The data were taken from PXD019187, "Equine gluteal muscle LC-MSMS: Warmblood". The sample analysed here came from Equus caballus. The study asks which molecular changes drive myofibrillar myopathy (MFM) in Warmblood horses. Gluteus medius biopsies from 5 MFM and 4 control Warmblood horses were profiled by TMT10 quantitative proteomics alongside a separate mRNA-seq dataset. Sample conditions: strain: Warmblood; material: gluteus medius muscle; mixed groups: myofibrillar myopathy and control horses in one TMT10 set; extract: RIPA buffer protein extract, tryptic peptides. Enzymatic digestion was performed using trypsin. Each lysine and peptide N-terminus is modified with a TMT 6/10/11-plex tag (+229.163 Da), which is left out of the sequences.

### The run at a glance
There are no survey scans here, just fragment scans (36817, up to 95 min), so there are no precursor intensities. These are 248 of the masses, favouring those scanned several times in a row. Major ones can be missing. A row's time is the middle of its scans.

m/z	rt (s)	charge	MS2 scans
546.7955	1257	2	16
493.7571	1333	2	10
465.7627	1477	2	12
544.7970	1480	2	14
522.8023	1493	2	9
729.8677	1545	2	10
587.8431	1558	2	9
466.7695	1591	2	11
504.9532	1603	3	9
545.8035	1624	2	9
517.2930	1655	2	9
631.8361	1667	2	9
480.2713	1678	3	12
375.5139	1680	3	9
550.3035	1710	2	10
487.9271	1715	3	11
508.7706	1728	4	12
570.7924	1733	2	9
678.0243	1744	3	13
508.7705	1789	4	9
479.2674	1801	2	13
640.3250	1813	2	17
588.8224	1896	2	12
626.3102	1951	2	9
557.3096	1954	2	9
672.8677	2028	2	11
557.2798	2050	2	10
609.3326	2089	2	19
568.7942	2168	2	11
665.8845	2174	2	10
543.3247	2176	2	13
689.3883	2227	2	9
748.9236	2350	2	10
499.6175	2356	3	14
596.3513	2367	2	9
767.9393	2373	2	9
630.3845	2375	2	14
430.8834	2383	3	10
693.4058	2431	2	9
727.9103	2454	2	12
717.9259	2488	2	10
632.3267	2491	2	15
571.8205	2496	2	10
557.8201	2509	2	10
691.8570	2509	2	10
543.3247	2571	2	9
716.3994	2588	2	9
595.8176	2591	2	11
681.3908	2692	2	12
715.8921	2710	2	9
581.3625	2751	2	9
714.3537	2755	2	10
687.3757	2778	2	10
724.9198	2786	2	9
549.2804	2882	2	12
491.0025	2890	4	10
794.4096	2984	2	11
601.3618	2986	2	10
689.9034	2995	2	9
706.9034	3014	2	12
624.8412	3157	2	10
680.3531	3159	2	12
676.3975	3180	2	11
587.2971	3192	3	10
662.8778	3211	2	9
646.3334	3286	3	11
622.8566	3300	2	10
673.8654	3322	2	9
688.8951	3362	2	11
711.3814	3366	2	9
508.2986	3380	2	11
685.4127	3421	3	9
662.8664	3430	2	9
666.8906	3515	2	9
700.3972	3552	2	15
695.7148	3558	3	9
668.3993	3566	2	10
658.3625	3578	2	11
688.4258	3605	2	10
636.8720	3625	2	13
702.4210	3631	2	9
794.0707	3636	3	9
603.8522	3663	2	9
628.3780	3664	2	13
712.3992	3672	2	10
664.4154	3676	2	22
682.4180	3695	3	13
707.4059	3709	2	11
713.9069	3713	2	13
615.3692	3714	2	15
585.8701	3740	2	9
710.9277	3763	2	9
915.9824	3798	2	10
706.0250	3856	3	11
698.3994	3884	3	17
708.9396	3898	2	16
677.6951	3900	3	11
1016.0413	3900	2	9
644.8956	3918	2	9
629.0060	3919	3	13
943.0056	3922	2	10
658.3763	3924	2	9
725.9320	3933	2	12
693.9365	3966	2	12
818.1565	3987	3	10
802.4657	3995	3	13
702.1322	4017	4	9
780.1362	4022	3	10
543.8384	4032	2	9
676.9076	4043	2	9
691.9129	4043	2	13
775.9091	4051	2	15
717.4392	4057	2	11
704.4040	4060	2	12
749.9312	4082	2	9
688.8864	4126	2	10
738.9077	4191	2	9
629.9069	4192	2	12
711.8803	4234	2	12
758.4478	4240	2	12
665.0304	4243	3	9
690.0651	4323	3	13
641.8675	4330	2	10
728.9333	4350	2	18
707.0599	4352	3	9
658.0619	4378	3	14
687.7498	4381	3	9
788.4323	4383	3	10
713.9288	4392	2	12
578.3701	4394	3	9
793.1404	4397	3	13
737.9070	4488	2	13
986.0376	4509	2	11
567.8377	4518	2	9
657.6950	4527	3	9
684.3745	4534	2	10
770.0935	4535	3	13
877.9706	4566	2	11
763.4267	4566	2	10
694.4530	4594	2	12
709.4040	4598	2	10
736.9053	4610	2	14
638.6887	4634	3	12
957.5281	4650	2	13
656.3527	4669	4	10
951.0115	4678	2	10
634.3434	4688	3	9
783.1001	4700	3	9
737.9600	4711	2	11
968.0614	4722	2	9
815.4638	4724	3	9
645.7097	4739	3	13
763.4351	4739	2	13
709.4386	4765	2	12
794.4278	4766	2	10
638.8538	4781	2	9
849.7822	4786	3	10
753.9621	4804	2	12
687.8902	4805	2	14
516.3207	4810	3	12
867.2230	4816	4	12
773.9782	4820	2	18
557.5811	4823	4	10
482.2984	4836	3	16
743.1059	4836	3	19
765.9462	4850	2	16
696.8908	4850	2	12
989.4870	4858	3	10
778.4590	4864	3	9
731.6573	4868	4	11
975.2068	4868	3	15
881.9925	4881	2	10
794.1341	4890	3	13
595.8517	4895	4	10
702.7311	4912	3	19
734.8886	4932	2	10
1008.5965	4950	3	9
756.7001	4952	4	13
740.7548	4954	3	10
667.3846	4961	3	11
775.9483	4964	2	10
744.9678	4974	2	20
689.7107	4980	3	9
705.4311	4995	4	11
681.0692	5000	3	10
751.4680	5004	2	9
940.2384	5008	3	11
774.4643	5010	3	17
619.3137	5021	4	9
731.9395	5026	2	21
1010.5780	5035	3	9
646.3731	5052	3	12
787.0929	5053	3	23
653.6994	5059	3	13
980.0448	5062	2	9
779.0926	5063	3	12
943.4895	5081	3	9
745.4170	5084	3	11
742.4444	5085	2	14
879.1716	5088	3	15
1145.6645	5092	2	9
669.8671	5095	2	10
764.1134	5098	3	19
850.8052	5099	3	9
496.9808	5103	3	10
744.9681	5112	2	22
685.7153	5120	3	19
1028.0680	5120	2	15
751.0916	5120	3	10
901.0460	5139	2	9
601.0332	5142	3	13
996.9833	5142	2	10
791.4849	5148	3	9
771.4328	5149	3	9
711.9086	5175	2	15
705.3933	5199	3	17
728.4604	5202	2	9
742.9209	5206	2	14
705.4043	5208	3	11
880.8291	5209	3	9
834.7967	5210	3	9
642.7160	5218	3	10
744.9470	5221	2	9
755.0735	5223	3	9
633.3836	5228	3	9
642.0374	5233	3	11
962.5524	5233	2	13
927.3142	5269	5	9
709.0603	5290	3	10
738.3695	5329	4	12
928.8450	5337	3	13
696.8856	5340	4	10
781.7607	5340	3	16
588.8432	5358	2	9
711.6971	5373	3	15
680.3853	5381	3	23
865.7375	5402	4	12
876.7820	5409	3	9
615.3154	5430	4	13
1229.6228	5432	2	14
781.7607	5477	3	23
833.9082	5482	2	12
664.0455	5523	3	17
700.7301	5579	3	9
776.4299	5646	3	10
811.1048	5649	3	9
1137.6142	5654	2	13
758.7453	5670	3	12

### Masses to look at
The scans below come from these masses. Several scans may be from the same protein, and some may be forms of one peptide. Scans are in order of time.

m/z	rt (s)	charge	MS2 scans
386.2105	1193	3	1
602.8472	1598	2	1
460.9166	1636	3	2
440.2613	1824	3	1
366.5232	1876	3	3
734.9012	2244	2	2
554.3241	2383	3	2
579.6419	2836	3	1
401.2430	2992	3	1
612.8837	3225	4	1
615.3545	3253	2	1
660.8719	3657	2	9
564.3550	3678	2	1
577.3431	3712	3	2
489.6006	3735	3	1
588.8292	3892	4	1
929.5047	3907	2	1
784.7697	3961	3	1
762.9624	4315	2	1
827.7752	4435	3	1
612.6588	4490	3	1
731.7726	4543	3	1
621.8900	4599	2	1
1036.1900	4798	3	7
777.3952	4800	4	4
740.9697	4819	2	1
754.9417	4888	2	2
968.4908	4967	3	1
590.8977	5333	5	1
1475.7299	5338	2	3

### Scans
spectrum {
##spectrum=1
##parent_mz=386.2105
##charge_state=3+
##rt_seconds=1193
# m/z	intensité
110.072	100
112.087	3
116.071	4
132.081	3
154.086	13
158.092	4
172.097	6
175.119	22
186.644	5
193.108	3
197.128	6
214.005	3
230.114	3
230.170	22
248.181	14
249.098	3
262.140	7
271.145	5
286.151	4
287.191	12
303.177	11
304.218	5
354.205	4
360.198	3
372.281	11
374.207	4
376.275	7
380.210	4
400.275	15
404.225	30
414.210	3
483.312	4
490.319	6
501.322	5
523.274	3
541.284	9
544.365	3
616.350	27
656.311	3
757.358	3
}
Peak labels: 175.12: y1, 303.18: y2, 404.23: y3, 541.28: y4, 271.15: y4(2+), 656.31: y5, 757.36: y6, 287.19: b1, 400.28: b2, 501.32: b3, 616.35: b4, 158.09: y1-NH3, 286.15: y2-NH3, 523.27: y4-H2O, 262.14: y4-H2O(2+), 483.31: b3-H2O, 372.28: a2, 380.21: precursor-H2O(3+), 230.11: int(TQ), 110.07: imm H, 112.09: imm R-NH3, 230.17: whole tag
Putative peptide: GITDHTQR
Est. probability: 99%

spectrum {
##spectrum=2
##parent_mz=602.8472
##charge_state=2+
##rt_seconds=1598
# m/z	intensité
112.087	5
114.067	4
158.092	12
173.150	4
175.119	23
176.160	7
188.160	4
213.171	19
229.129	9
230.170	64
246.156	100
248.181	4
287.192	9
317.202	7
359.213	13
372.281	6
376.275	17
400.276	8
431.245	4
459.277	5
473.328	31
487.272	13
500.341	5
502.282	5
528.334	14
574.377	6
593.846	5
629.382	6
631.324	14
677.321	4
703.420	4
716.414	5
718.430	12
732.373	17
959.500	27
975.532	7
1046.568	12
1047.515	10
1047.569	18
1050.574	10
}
Peak labels: 376.28: y1, 473.33: y2, 574.38: y3, 703.42: y4, 317.20: b1, 431.25: b2, 502.28: b3, 631.32: b4, 732.37: b5, 593.85: precursor-H2O(2+), 230.17: whole tag
Putative peptide: SNAETPK
Est. probability: 99%

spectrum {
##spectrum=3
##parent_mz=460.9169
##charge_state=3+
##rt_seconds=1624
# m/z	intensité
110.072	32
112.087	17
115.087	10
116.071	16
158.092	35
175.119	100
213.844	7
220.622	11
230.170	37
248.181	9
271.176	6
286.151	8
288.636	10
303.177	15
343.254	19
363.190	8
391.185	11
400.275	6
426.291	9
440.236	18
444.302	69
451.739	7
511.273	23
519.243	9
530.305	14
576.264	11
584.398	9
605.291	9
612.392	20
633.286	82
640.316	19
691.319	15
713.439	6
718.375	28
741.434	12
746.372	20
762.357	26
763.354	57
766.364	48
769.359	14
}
Peak labels: 175.12: y1, 303.18: y2, 440.24: y3, 220.62: y3(2+), 511.27: y4, 640.32: y5, 769.36: y6, 343.25: b1, 444.30: b2, 612.39: b4, 741.43: b5, 158.09: y1-NH3, 286.15: y2-NH3, 426.29: b2-H2O, 584.40: a4, 713.44: a5, 110.07: imm H, 112.09: imm R-NH3, 230.17: whole tag
Putative peptide: LTPAEEAHQR
Est. probability: 99%

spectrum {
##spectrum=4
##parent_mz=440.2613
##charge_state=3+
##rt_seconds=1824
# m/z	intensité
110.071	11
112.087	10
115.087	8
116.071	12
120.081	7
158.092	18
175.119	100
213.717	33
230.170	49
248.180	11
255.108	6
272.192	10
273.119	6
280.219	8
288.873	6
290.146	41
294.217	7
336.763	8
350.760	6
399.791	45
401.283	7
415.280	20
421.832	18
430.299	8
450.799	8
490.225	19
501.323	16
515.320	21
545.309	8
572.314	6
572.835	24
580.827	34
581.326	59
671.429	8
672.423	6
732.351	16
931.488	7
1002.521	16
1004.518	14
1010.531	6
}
Peak labels: 175.12: y1, 290.15: y2, 490.23: y4, 732.35: y6, 294.22: b1(2+), 350.76: b2(2+), 415.28: b3(2+), 450.80: b4(2+), 515.32: b5(2+), 572.84: b6(2+), 158.09: y1-NH3, 273.12: y2-NH3, 112.09: imm R-NH3, 230.17: whole tag
Putative peptide: KLEAEDR
Est. probability: 99%

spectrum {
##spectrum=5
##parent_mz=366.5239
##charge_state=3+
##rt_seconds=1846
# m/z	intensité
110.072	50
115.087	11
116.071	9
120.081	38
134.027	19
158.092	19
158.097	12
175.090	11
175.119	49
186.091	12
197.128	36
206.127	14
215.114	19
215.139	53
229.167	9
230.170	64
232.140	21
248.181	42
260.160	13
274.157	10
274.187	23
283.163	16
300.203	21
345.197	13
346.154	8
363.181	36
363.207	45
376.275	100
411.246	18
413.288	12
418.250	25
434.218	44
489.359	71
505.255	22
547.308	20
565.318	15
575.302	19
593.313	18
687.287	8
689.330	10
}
Peak labels: 175.12: y1, 232.14: y2, 363.18: y3, 434.22: y4, 505.26: y5, 345.20: b1, 593.31: b3, 158.09: y1-NH3, 215.11: y2-NH3, 346.15: y3-NH3, 575.30: b3-H2O, 418.25: a2, 565.32: a3, 120.08: imm F, 230.17: whole tag
Putative peptide: DTFAAMGR
Est. probability: 99%

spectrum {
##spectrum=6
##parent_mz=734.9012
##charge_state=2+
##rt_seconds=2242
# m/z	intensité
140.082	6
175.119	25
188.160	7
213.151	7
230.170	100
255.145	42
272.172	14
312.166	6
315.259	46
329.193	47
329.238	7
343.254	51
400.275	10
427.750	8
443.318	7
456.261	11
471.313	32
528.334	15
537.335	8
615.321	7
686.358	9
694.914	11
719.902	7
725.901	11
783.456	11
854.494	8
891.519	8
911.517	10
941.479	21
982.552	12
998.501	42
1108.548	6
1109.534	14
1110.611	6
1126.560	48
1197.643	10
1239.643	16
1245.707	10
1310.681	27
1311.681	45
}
Peak labels: 175.12: y1, 854.49: y9, 427.75: y9(2+), 911.52: y10, 456.26: y10(2+), 982.55: y11, 725.90: precursor-H2O(2+), 230.17: whole tag
Putative peptide: AGEAGQLAAAGPAR
Est. probability: 85%
Lower-ranked matches: LEGTVGDPAQPR (confidence 5%)

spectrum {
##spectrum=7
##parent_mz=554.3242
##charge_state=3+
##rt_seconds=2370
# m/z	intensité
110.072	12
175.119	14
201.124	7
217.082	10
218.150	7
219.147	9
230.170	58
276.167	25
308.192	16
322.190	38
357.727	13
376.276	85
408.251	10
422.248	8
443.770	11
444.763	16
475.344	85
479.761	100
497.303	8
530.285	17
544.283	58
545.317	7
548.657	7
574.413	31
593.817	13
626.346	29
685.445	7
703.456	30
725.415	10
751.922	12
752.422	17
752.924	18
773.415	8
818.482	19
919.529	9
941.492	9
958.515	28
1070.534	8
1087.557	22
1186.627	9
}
Peak labels: 376.28: y1, 475.34: y2, 574.41: y3, 703.46: y4, 818.48: y5, 919.53: y6, 322.19: b3(2+), 422.25: b5(2+), 958.52: b6, 479.76: b6(2+), 1087.56: b7, 544.28: b7(2+), 1186.63: b8, 593.82: b8(2+), 685.45: y4-H2O, 497.30: b2-NH3, 626.35: b3-NH3, 725.42: b4-NH3, 941.49: b6-NH3, 1070.53: b7-NH3, 201.12: int(VT), 217.08: int(TD), 230.17: whole tag
Putative peptide: RQEVTDEVVK
Est. probability: 99%

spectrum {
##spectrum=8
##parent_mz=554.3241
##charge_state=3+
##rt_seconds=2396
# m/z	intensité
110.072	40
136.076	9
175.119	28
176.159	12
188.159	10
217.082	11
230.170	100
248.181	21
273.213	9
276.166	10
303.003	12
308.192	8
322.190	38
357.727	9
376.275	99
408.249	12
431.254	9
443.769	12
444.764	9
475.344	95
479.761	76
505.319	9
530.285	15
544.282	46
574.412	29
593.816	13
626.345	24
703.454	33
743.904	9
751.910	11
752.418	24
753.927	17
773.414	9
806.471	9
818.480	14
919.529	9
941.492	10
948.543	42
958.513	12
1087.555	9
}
The same precursor as scan 7 and at about the same time. Shared peaks include scan 7's b7(2+), b8(2+), y1, y2, y3, y4, y5 and y6.
Peak labels: 376.28: y1, 475.34: y2, 574.41: y3, 703.45: y4, 818.48: y5, 919.53: y6, 322.19: b3(2+), 958.51: b6, 479.76: b6(2+), 1087.56: b7, 544.28: b7(2+), 593.82: b8(2+), 626.35: b3-NH3, 941.49: b6-NH3, 217.08: int(TD), 230.17: whole tag
Putative peptide: RQEVTDEVVK
Est. probability: 99%

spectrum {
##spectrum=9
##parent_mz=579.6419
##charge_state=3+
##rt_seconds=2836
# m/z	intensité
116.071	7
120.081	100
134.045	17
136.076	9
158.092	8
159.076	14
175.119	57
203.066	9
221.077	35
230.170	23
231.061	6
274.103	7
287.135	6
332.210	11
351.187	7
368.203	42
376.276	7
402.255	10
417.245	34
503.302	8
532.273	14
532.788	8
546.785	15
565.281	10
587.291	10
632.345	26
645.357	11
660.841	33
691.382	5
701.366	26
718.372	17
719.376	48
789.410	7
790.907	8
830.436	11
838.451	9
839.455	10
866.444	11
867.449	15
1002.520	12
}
Peak labels: 175.12: y1, 417.25: y3, 532.27: y4, 645.36: y5, 830.44: y7, 1002.52: y9, 368.20: b4(2+), 546.79: b8(2+), 660.84: b10(2+), 158.09: y1-NH3, 287.14: y2-NH3, 718.37: b4-NH3, 789.41: b5-NH3, 136.08: imm Y, 230.17: whole tag
Putative peptide: YRADATGQLDLER
Est. probability: 99%

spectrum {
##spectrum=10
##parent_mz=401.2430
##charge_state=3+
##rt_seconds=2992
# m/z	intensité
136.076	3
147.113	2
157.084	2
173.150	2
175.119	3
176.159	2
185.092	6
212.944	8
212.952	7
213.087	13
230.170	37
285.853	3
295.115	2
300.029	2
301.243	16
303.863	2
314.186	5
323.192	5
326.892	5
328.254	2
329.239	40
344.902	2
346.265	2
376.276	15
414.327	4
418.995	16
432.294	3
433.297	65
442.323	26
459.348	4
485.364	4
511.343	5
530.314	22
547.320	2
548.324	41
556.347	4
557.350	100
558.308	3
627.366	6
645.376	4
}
Peak labels: 376.28: y1, 433.30: y2, 548.32: y3, 645.38: y4, 323.19: y4(2+), 329.24: b1, 442.32: b2, 557.35: b3, 530.31: y3-H2O, 627.37: y4-H2O, 314.19: y4-H2O(2+), 301.24: a1, 414.33: a2, 185.09: int(DP-CO), 213.09: int(DP), 230.17: whole tag
Putative peptide: VLDPDGK
Est. probability: 99%

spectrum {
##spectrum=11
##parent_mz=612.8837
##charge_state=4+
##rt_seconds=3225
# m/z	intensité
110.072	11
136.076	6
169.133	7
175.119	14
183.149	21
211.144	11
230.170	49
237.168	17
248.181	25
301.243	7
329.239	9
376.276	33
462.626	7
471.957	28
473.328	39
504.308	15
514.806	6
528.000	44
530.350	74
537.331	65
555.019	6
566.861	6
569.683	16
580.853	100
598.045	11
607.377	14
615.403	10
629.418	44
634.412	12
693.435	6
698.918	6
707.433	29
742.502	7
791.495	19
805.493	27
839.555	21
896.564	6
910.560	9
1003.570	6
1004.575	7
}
Peak labels: 376.28: y1, 473.33: y2, 237.17: y2(2+), 530.35: y3, 629.42: y4, 742.50: y5, 839.56: y6, 707.43: b8(2+), 471.96: b8(3+), 504.31: b9(3+), 805.49: b10(2+), 537.33: b10(3+), 569.68: b11(3+), 910.56: b12(2+), 607.38: b12(3+), 698.92: b8-NH3(2+), 183.15: int(PI-CO), 211.14: int(PI), 230.17: whole tag
Putative peptide: LRNESNLKPVPIVGPK
Est. probability: 99%

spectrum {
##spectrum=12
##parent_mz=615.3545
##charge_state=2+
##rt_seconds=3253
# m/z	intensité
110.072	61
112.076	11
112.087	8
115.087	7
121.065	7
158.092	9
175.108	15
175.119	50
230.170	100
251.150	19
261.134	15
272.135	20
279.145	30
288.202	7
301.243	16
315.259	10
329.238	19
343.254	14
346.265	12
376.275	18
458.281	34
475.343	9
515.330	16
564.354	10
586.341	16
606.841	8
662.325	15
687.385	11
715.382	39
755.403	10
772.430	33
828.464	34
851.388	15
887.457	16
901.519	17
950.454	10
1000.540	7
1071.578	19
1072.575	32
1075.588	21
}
Peak labels: 175.12: y1, 515.33: y4, 772.43: y6, 887.46: y7, 343.25: b1, 458.28: b2, 586.34: b3, 715.38: b4, 828.46: b5, 158.09: y1-NH3, 272.14: y2-NH3, 755.40: y6-NH3, 315.26: a1, 687.39: a4, 606.84: precursor-NH3(2+), 112.09: imm R-NH3, 230.17: whole tag
Putative peptide: IDQELINR
Est. probability: 99%

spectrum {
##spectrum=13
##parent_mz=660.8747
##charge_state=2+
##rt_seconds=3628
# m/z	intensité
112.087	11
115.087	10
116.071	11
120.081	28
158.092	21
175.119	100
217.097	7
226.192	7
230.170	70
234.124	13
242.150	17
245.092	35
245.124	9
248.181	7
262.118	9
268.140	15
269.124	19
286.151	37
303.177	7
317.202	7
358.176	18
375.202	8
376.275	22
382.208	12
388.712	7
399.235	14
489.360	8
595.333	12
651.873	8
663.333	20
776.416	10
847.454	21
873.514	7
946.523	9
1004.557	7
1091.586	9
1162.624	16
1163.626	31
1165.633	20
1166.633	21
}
Peak labels: 175.12: y1, 873.51: y8, 1004.56: y9, 317.20: b1, 663.33: b4, 776.42: b5, 847.45: b6, 946.52: b7, 158.09: y1-NH3, 245.12: y2-NH3, 651.87: precursor-H2O(2+), 112.09: imm R-NH3, 230.17: whole tag
Putative peptide: SMSQLAVLSR
Est. probability: 99%

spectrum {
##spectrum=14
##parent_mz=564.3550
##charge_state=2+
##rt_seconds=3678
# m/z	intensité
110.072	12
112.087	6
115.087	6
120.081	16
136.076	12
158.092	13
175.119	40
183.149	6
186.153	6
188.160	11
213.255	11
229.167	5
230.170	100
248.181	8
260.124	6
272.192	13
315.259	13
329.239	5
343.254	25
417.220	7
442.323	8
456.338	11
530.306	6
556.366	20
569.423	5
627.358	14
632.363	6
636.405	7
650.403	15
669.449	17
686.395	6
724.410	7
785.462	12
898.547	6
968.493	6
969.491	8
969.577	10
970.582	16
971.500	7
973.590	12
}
Peak labels: 175.12: y1, 686.40: y6, 785.46: y7, 343.25: b1, 442.32: b2, 556.37: b3, 669.45: b4, 158.09: y1-NH3, 315.26: a1, 112.09: imm R-NH3, 230.17: whole tag
Putative peptide: LVNIIGNR
Est. probability: 99%

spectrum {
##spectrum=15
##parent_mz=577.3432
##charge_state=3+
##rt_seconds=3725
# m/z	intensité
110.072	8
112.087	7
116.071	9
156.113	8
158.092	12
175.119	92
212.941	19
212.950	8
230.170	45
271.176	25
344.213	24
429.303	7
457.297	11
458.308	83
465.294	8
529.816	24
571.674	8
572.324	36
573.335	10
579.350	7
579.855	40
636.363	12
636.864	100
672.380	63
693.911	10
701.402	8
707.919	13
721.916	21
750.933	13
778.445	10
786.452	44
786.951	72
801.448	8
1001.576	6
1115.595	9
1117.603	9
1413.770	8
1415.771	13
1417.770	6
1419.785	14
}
Peak labels: 175.12: y1, 458.31: y4, 573.34: y5, 801.45: y7, 579.86: y8(2+), 693.91: y10(2+), 344.21: b1, 457.30: b2, 572.32: b3, 465.29: b4(2+), 529.82: b5(2+), 579.35: b6(2+), 636.86: b7(2+), 721.92: b9(2+), 158.09: y1-NH3, 271.18: y2-NH3, 429.30: a2, 571.67: precursor-NH3(3+), 701.40: int(DKEV), 112.09: imm R-NH3, 230.17: whole tag
Putative peptide: NIDKEVDAVLR
Est. probability: 99%

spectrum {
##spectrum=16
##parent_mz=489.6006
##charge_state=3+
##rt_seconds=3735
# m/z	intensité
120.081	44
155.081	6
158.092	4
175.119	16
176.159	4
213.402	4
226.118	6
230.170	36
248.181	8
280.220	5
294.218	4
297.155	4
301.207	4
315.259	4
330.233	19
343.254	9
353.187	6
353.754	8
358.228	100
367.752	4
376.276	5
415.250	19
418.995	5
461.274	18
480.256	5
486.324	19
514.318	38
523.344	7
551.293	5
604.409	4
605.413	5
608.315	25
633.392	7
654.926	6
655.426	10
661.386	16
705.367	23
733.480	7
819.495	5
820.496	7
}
Peak labels: 175.12: y1, 480.26: y4, 551.29: y5, 608.32: y6, 705.37: y7, 353.19: y7(2+), 301.21: b1, 358.23: b2, 415.25: b3, 514.32: b4, 661.39: b5, 158.09: y1-NH3, 330.23: a2, 486.32: a4, 633.39: a5, 155.08: int(PG), 226.12: int(PGA), 297.16: int(PGAA), 120.08: imm F, 230.17: whole tag
Putative peptide: AGGVFTPGAAFSR
Est. probability: 99%

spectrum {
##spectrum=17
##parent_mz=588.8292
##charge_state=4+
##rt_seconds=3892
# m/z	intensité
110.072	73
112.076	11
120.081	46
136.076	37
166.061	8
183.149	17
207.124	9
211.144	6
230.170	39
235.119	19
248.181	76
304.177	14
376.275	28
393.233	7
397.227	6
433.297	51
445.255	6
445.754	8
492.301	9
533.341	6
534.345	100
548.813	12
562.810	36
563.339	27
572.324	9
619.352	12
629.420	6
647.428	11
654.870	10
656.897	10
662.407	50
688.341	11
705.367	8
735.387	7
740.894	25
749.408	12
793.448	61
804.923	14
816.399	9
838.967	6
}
Peak labels: 376.28: y1, 433.30: y2, 534.35: y3, 647.43: y4, 393.23: b1, 492.30: b2, 563.34: b3, 662.41: b4, 793.45: b5, 562.81: b8(2+), 619.35: b9(2+), 654.87: b10(2+), 740.89: b12(2+), 804.92: b13(2+), 629.42: y4-H2O, 183.15: int(PL-CO), 207.12: int(PH-CO), 211.14: int(PL), 235.12: int(PH), 445.26: int(PPHI), 110.07: imm H, 136.08: imm Y, 230.17: whole tag
Putative peptide: YVAVMPPHIAGDQPLTGK
Est. probability: 99%

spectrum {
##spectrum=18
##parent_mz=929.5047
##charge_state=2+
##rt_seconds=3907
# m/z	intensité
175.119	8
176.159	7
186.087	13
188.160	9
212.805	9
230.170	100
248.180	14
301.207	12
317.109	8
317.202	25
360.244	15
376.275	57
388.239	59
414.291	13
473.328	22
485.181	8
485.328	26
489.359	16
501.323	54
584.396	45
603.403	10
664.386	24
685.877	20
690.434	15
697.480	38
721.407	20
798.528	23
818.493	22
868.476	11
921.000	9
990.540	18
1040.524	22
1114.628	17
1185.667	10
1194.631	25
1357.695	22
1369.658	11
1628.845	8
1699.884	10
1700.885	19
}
Peak labels: 376.28: y1, 489.36: y2, 603.40: y3, 690.43: y4, 818.49: y5, 990.54: y7, 1194.63: y9, 1357.70: y10, 317.20: b1, 388.24: b2, 501.32: b3, 664.39: b4, 721.41: b5, 868.48: b6, 1040.52: b8, 1369.66: b11, 360.24: a2, 473.33: a3, 921.00: precursor-NH3(2+), 230.17: whole tag
Putative peptide: SAIYGFGDQSNLK
Est. probability: 99%

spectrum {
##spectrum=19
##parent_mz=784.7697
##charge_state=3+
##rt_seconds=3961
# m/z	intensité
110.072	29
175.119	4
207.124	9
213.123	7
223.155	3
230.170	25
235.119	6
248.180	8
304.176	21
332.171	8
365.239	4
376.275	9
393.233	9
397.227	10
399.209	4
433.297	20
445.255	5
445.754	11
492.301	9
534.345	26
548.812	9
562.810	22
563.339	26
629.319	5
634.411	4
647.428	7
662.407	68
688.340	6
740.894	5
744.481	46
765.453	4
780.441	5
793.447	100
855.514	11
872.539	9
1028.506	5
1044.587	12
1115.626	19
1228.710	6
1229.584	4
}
The same neutral mass as scan 17, at another charge. Recurring here: scan 17's b4, b5, b8(2+), b12(2+), y1, y2, y3 and y4.
Peak labels: 376.28: y1, 433.30: y2, 534.35: y3, 647.43: y4, 744.48: y5, 872.54: y6, 1044.59: y8, 1115.63: y9, 1228.71: y10, 780.44: y13(2+), 393.23: b1, 492.30: b2, 563.34: b3, 662.41: b4, 793.45: b5, 562.81: b8(2+), 740.89: b12(2+), 855.51: y6-NH3, 365.24: a1, 634.41: a4, 765.45: a5, 207.12: int(PH-CO), 235.12: int(PH), 332.17: int(PPH), 399.21: int(AVMP), 445.26: int(PPHI), 110.07: imm H, 230.17: whole tag
Putative peptide: YVAVMPPHIAGDQPLTGK
Est. probability: 99%

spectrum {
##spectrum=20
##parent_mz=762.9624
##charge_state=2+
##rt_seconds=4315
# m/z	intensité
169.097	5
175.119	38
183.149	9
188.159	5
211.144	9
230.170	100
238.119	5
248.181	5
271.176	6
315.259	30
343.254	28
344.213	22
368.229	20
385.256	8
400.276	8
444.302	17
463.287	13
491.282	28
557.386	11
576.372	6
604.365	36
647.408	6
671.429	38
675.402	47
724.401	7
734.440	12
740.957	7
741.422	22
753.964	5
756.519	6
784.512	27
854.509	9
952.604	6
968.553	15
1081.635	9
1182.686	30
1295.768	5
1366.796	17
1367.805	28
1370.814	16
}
Peak labels: 175.12: y1, 385.26: y3, 741.42: y7, 854.51: y8, 968.55: y9, 1081.64: y10, 1182.69: y11, 343.25: b1, 444.30: b2, 557.39: b3, 671.43: b4, 784.51: b5, 952.60: b7, 271.18: y2-NH3, 368.23: y3-NH3, 724.40: y7-NH3, 315.26: a1, 756.52: a5, 753.96: precursor-H2O(2+), 169.10: int(PA), 183.15: int(LP-CO), 211.14: int(LP), 230.17: whole tag
Putative peptide: ITLNLPASTPLR
Est. probability: 99%

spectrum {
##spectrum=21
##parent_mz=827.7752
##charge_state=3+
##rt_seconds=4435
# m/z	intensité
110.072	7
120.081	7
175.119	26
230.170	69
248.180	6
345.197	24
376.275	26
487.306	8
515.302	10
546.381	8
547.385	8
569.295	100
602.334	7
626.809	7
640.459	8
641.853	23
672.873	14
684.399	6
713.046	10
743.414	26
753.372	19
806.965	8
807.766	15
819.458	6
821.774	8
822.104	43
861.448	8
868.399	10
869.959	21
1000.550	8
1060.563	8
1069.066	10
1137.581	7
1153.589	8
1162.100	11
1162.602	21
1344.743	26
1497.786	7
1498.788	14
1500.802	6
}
Peak labels: 175.12: y1, 753.37: y7, 868.40: y8, 1137.58: y10, 569.30: y10(2+), 626.81: y11(2+), 869.96: y13(2+), 1069.07: y17(2+), 713.05: y17(3+), 345.20: b1, 515.30: b3, 743.41: b5, 1344.74: b8, 672.87: b8(2+), 861.45: y13-NH3(2+), 1060.56: y17-NH3(2+), 487.31: a3, 821.77: precursor-H2O(3+), 822.10: precursor-NH3(3+), 602.33: int(DKE), 120.08: imm F, 230.17: whole tag
Putative peptide: DGIIDKEDLRDTFAAMGR
Est. probability: 90%

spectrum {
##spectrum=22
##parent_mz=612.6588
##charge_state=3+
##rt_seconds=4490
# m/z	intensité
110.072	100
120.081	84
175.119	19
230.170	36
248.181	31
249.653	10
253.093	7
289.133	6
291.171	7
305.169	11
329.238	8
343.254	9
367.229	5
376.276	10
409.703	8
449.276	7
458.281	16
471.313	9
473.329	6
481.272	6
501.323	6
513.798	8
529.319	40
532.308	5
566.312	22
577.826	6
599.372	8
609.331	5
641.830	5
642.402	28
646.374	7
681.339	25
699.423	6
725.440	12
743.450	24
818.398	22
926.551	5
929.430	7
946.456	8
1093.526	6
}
Peak labels: 175.12: y1, 566.31: y4, 681.34: y5, 818.40: y6, 409.70: y6(2+), 946.46: y7, 1093.53: y8, 329.24: b1, 458.28: b2, 529.32: b3, 642.40: b4, 743.45: b5, 289.13: y2-NH3, 929.43: y7-NH3, 725.44: b5-H2O, 501.32: a3, 253.09: int(HD), 110.07: imm H, 120.08: imm F, 230.17: whole tag
Putative peptide: VEALTFQHDFLMR
Est. probability: 99%

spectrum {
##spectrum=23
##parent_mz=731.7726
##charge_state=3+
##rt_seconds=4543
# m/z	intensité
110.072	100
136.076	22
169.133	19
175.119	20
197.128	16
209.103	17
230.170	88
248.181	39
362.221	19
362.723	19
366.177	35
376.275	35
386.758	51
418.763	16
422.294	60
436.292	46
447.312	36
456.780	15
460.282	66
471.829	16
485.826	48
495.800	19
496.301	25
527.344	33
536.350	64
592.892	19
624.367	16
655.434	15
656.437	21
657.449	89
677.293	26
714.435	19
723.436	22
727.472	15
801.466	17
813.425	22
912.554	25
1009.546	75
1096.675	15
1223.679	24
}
Peak labels: 175.12: y1, 813.43: y6, 1009.55: y8, 1223.68: y10, 386.76: b3(2+), 436.29: b4(2+), 485.83: b5(2+), 536.35: b6(2+), 592.89: b7(2+), 527.34: b6-H2O(2+), 136.08: imm Y, 230.17: whole tag
Putative peptide: KANVVTLPVYLNFTR
Est. probability: 99%

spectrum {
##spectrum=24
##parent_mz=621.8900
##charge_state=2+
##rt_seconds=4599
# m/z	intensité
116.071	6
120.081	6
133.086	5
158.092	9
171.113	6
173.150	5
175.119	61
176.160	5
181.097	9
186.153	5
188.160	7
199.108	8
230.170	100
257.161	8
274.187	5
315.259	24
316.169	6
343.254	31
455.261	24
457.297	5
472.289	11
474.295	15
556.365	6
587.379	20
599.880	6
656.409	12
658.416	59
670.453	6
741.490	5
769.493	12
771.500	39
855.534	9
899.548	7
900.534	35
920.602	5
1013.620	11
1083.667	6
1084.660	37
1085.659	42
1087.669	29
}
Peak labels: 175.12: y1, 274.19: y2, 472.29: y4, 656.41: y6, 769.49: y7, 900.53: y8, 343.25: b1, 474.30: b2, 587.38: b3, 658.42: b4, 771.50: b5, 158.09: y1-NH3, 257.16: y2-NH3, 455.26: y4-NH3, 315.26: a1, 171.11: int(PT-CO), 181.10: int(PT-H2O), 199.11: int(PT), 316.17: int(MLA), 230.17: whole tag
Putative peptide: IMLALPTVR
Est. probability: 99%

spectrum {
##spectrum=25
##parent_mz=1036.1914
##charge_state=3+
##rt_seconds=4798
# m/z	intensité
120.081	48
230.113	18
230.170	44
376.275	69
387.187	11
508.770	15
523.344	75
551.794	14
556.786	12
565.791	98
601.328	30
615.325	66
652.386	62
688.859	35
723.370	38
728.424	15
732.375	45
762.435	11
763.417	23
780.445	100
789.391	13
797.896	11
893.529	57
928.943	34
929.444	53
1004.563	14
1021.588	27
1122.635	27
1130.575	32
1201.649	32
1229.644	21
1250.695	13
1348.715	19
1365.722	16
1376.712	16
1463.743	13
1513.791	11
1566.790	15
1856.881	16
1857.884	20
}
Peak labels: 376.28: y1, 523.34: y2, 652.39: y3, 780.45: y4, 893.53: y5, 1021.59: y6, 1122.64: y7, 1250.70: y8, 1365.72: y9, 728.42: b5, 508.77: b9(2+), 1130.58: b10, 565.79: b10(2+), 1229.64: b11, 615.33: b11(2+), 1376.71: b12, 688.86: b12(2+), 1463.74: b13, 732.38: b13(2+), 797.90: b14(2+), 1856.88: b16, 928.94: b16(2+), 762.44: y4-H2O, 763.42: y4-NH3, 1004.56: y6-NH3, 556.79: b10-H2O(2+), 723.37: b13-H2O(2+), 1201.65: a11, 1348.72: a12, 230.11: int(QT), 120.08: imm F, 230.17: whole tag, 929.44: b16(2+) 13C, 1857.88: b16 13C
Putative peptide: RAAAEGGSSNVFSMFDQTQIQEFK
Est. probability: 99%

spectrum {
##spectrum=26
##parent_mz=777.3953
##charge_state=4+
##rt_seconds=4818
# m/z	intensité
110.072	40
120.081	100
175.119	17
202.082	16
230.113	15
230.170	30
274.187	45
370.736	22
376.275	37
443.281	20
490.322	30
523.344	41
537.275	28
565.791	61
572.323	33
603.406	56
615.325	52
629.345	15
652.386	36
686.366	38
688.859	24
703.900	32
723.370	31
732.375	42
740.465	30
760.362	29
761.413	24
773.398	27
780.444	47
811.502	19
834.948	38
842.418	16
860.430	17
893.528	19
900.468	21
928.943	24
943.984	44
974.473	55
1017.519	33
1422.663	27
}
Same neutral mass as scan 25, in a different charge state and at about the same time. The peaks in common include that scan's b12(2+), b13(2+), b16(2+), y1, y2, y3, y4 and y5.
Peak labels: 376.28: y1, 523.34: y2, 652.39: y3, 780.44: y4, 893.53: y5, 565.79: b10(2+), 615.33: b11(2+), 688.86: b12(2+), 732.38: b13(2+), 928.94: b16(2+), 723.37: b13-H2O(2+), 202.08: int(GGS), 120.08: imm F, 230.17: whole tag
Putative peptide: RAAAEGGSSNVFSMFDQTQIQEFK
Est. probability: 90%

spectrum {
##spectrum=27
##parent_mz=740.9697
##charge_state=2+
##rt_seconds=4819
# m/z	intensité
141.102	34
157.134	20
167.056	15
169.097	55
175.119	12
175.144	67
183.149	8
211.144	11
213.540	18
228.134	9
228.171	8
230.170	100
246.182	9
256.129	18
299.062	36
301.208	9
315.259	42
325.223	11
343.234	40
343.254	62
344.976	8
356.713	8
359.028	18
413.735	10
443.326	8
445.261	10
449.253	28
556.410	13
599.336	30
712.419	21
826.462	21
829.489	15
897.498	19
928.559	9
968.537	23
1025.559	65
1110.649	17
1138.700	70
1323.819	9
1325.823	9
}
Peak labels: 175.12: y1, 829.49: y8, 928.56: y9, 1138.70: y11, 343.25: b1, 315.26: a1, 230.17: whole tag
Putative peptide: LPLVSVALVQGR
Est. probability: 90%

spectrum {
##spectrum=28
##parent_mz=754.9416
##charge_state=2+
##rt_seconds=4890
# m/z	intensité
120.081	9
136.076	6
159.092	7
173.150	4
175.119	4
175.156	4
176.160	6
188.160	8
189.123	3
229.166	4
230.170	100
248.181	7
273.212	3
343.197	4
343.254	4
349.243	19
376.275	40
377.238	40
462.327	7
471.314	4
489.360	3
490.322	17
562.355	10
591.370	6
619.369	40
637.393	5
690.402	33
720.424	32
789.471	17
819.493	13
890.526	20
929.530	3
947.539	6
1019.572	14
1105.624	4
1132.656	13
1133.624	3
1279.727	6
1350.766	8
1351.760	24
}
Peak labels: 376.28: y1, 562.36: y2, 720.42: y4, 819.49: y5, 1019.57: y7, 1132.66: y8, 377.24: b1, 490.32: b2, 619.37: b3, 690.40: b4, 789.47: b5, 890.53: b6, 947.54: b7, 1133.62: b8, 929.53: b7-H2O, 349.24: a1, 462.33: a2, 591.37: a3, 1105.62: a8, 120.08: imm F, 159.09: imm W, 230.17: whole tag
Putative peptide: FIEAVTGWK
Est. probability: 99%

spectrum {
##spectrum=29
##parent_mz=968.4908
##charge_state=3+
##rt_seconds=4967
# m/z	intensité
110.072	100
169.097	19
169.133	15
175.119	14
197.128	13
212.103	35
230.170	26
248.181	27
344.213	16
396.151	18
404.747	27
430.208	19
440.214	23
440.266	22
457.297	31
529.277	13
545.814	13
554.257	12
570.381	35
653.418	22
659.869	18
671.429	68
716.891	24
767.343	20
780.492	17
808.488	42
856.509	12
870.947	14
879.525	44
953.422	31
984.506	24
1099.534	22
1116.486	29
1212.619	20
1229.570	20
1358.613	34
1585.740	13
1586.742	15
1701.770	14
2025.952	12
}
Peak labels: 175.12: y1, 767.34: y6, 953.42: y7, 1116.49: y8, 1229.57: y9, 1358.61: y10, 1585.74: y12, 344.21: b1, 457.30: b2, 570.38: b3, 671.43: b4, 808.49: b5, 404.75: b5(2+), 879.53: b6, 440.27: b6(2+), 545.81: b8(2+), 659.87: b10(2+), 716.89: b11(2+), 653.42: b4-H2O, 780.49: a5, 169.10: int(AP), 212.10: int(PN), 440.21: int(PNLD), 554.26: int(PNLDN), 110.07: imm H, 230.17: whole tag, 1586.74: y12 13C
Putative peptide: NIITHAPNLDNIELYWNSYNNR
Est. probability: 99%

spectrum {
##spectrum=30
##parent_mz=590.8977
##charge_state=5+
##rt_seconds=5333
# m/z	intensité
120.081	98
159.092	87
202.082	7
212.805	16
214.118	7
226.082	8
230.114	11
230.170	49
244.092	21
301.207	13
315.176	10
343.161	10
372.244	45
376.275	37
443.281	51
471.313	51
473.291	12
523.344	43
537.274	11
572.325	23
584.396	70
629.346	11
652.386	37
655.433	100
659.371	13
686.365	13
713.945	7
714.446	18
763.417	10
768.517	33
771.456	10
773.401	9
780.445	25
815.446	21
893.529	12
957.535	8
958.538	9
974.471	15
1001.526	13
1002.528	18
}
Against scan 26, this peptide measures about 156.10 Da lighter. Recurring here: scan 26's y1, y2, y3, y4 and y5.
Peak labels: 376.28: y1, 523.34: y2, 652.39: y3, 780.45: y4, 893.53: y5, 301.21: b1, 372.24: b2, 443.28: b3, 572.33: b4, 629.35: b5, 686.37: b6, 773.40: b7, 974.47: b9, 763.42: y4-NH3, 202.08: int(SN), 214.12: int(NV), 230.11: int(QT), 244.09: int(DQ), 120.08: imm F, 230.17: whole tag
Putative peptide: AAAEGGSSNVFSMFDQTQIQEFK
Est. probability: 99%

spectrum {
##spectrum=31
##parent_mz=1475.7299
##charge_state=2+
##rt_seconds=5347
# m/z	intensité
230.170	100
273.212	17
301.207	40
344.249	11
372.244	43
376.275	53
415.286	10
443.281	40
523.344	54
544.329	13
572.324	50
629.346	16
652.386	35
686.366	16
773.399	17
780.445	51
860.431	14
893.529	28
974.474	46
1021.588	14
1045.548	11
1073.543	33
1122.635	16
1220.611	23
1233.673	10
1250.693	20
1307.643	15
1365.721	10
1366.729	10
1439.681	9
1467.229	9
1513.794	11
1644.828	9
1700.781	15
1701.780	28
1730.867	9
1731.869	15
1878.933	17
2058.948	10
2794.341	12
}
The same neutral mass as scan 30, at another charge and at about the same time. Recurring here: that scan's b6, b7, b9, y1, y2, y3, y4 and y5.
Peak labels: 376.28: y1, 523.34: y2, 652.39: y3, 780.45: y4, 893.53: y5, 1021.59: y6, 1122.64: y7, 1250.69: y8, 1365.72: y9, 1730.87: y12, 301.21: b1, 372.24: b2, 443.28: b3, 572.32: b4, 629.35: b5, 686.37: b6, 773.40: b7, 860.43: b8, 974.47: b9, 1073.54: b10, 1220.61: b11, 1307.64: b12, 1700.78: b15, 1233.67: y8-NH3, 273.21: a1, 344.25: a2, 415.29: a3, 544.33: a4, 1045.55: a10, 1467.23: precursor-NH3(2+), 230.17: whole tag, 1366.73: y9 13C, 1701.78: b15 13C, 1731.87: y12 13C
Putative peptide: AAAEGGSSNVFSMFDQTQIQEFK
Est. probability: 99%

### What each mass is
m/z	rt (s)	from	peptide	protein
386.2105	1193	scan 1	GITDHTQR	DYNC1H1
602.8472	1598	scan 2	SNAETPK	AGT
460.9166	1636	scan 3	LTPAEEAHQR	MYO18A
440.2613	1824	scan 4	KLEAEDR	AGT
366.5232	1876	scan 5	DTFAAMGR	MYL11
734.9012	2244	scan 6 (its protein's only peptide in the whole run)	AGEAGQLAAAGPAR	HS6ST3 (rests on one peptide)
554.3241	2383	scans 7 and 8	RQEVTDEVVK	WARS1
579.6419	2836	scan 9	YRADATGQLDLER	ACOT6
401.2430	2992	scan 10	VLDPDGK	MYL11
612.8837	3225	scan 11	LRNESNLKPVPIVGPK	SCCPDH
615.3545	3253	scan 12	IDQELINR	WARS1
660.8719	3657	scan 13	SMSQLAVLSR	USP47
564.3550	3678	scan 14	LVNIIGNR	ECHDC1
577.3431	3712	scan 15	NIDKEVDAVLR	CMBL
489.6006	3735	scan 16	AGGVFTPGAAFSR	SCCPDH
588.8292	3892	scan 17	YVAVMPPHIAGDQPLTGK	BLVRB
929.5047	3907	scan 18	SAIYGFGDQSNLK	SCCPDH
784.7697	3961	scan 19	YVAVMPPHIAGDQPLTGK	BLVRB
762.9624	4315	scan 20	ITLNLPASTPLR	USP47
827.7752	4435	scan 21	DGIIDKEDLRDTFAAMGR	MYL11
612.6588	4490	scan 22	VEALTFQHDFLMR	AGT
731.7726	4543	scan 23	KANVVTLPVYLNFTR	DYNC1H1
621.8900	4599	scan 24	IMLALPTVR	PPP1R7
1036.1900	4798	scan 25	RAAAEGGSSNVFSMFDQTQIQEFK	MYL11
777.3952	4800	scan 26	RAAAEGGSSNVFSMFDQTQIQEFK	MYL11
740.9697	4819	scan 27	LPLVSVALVQGR	ECHDC1
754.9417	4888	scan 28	FIEAVTGWK	AGT
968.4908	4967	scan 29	NIITHAPNLDNIELYWNSYNNR	NDRG2
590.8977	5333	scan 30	AAAEGGSSNVFSMFDQTQIQEFK	MYL11
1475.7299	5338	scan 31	AAAEGGSSNVFSMFDQTQIQEFK	MYL11

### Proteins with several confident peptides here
- Scans 1 and 23: 2 peptides of Cytoplasmic dynein 1 heavy chain 1 (DYNC1H1, A0A9L0TRH1). These scans cover residues 3821-3828 and 4574-4588 of its 4619 residues.
- Scans 2, 4, 22 and 28: 4 peptides of Angiotensinogen (AGT, F6W4R2). These scans cover residues 73-79, 110-116, 270-278 and 372-384 of its 499 residues.
- Scans 5, 10, 21, 25, 26, 30 and 31: 5 peptides of Myosin light chain 11 (MYL11, A0A9L0RRT1). These scans cover residues 38-61, 72-89 and 136-142 of its 199 residues.
- Scans 7, 8 and 12: 2 peptides of Tryptophan--tRNA ligase, cytoplasmic (WARS1, A0A9L0R368). These scans cover residues 107-114 and 444-453 of its 466 residues.
- Scans 11, 16 and 18: 3 peptides of Saccharopine dehydrogenase-like oxidoreductase (SCCPDH, F6VHF2). These scans cover residues 334-346, 348-363 and 530-542 of its 564 residues.
- Scans 13 and 20: 2 peptides of Ubiquitin carboxyl-terminal hydrolase 47 (USP47, F6TFK4). These scans cover residues 60-71 and 1222-1231 of its 1376 residues.
- Scans 14 and 27: 2 peptides of Ethylmalonyl-CoA decarboxylase (ECHDC1, A0A3Q2ICQ1). These scans cover residues 195-206 and 248-255 of its 356 residues.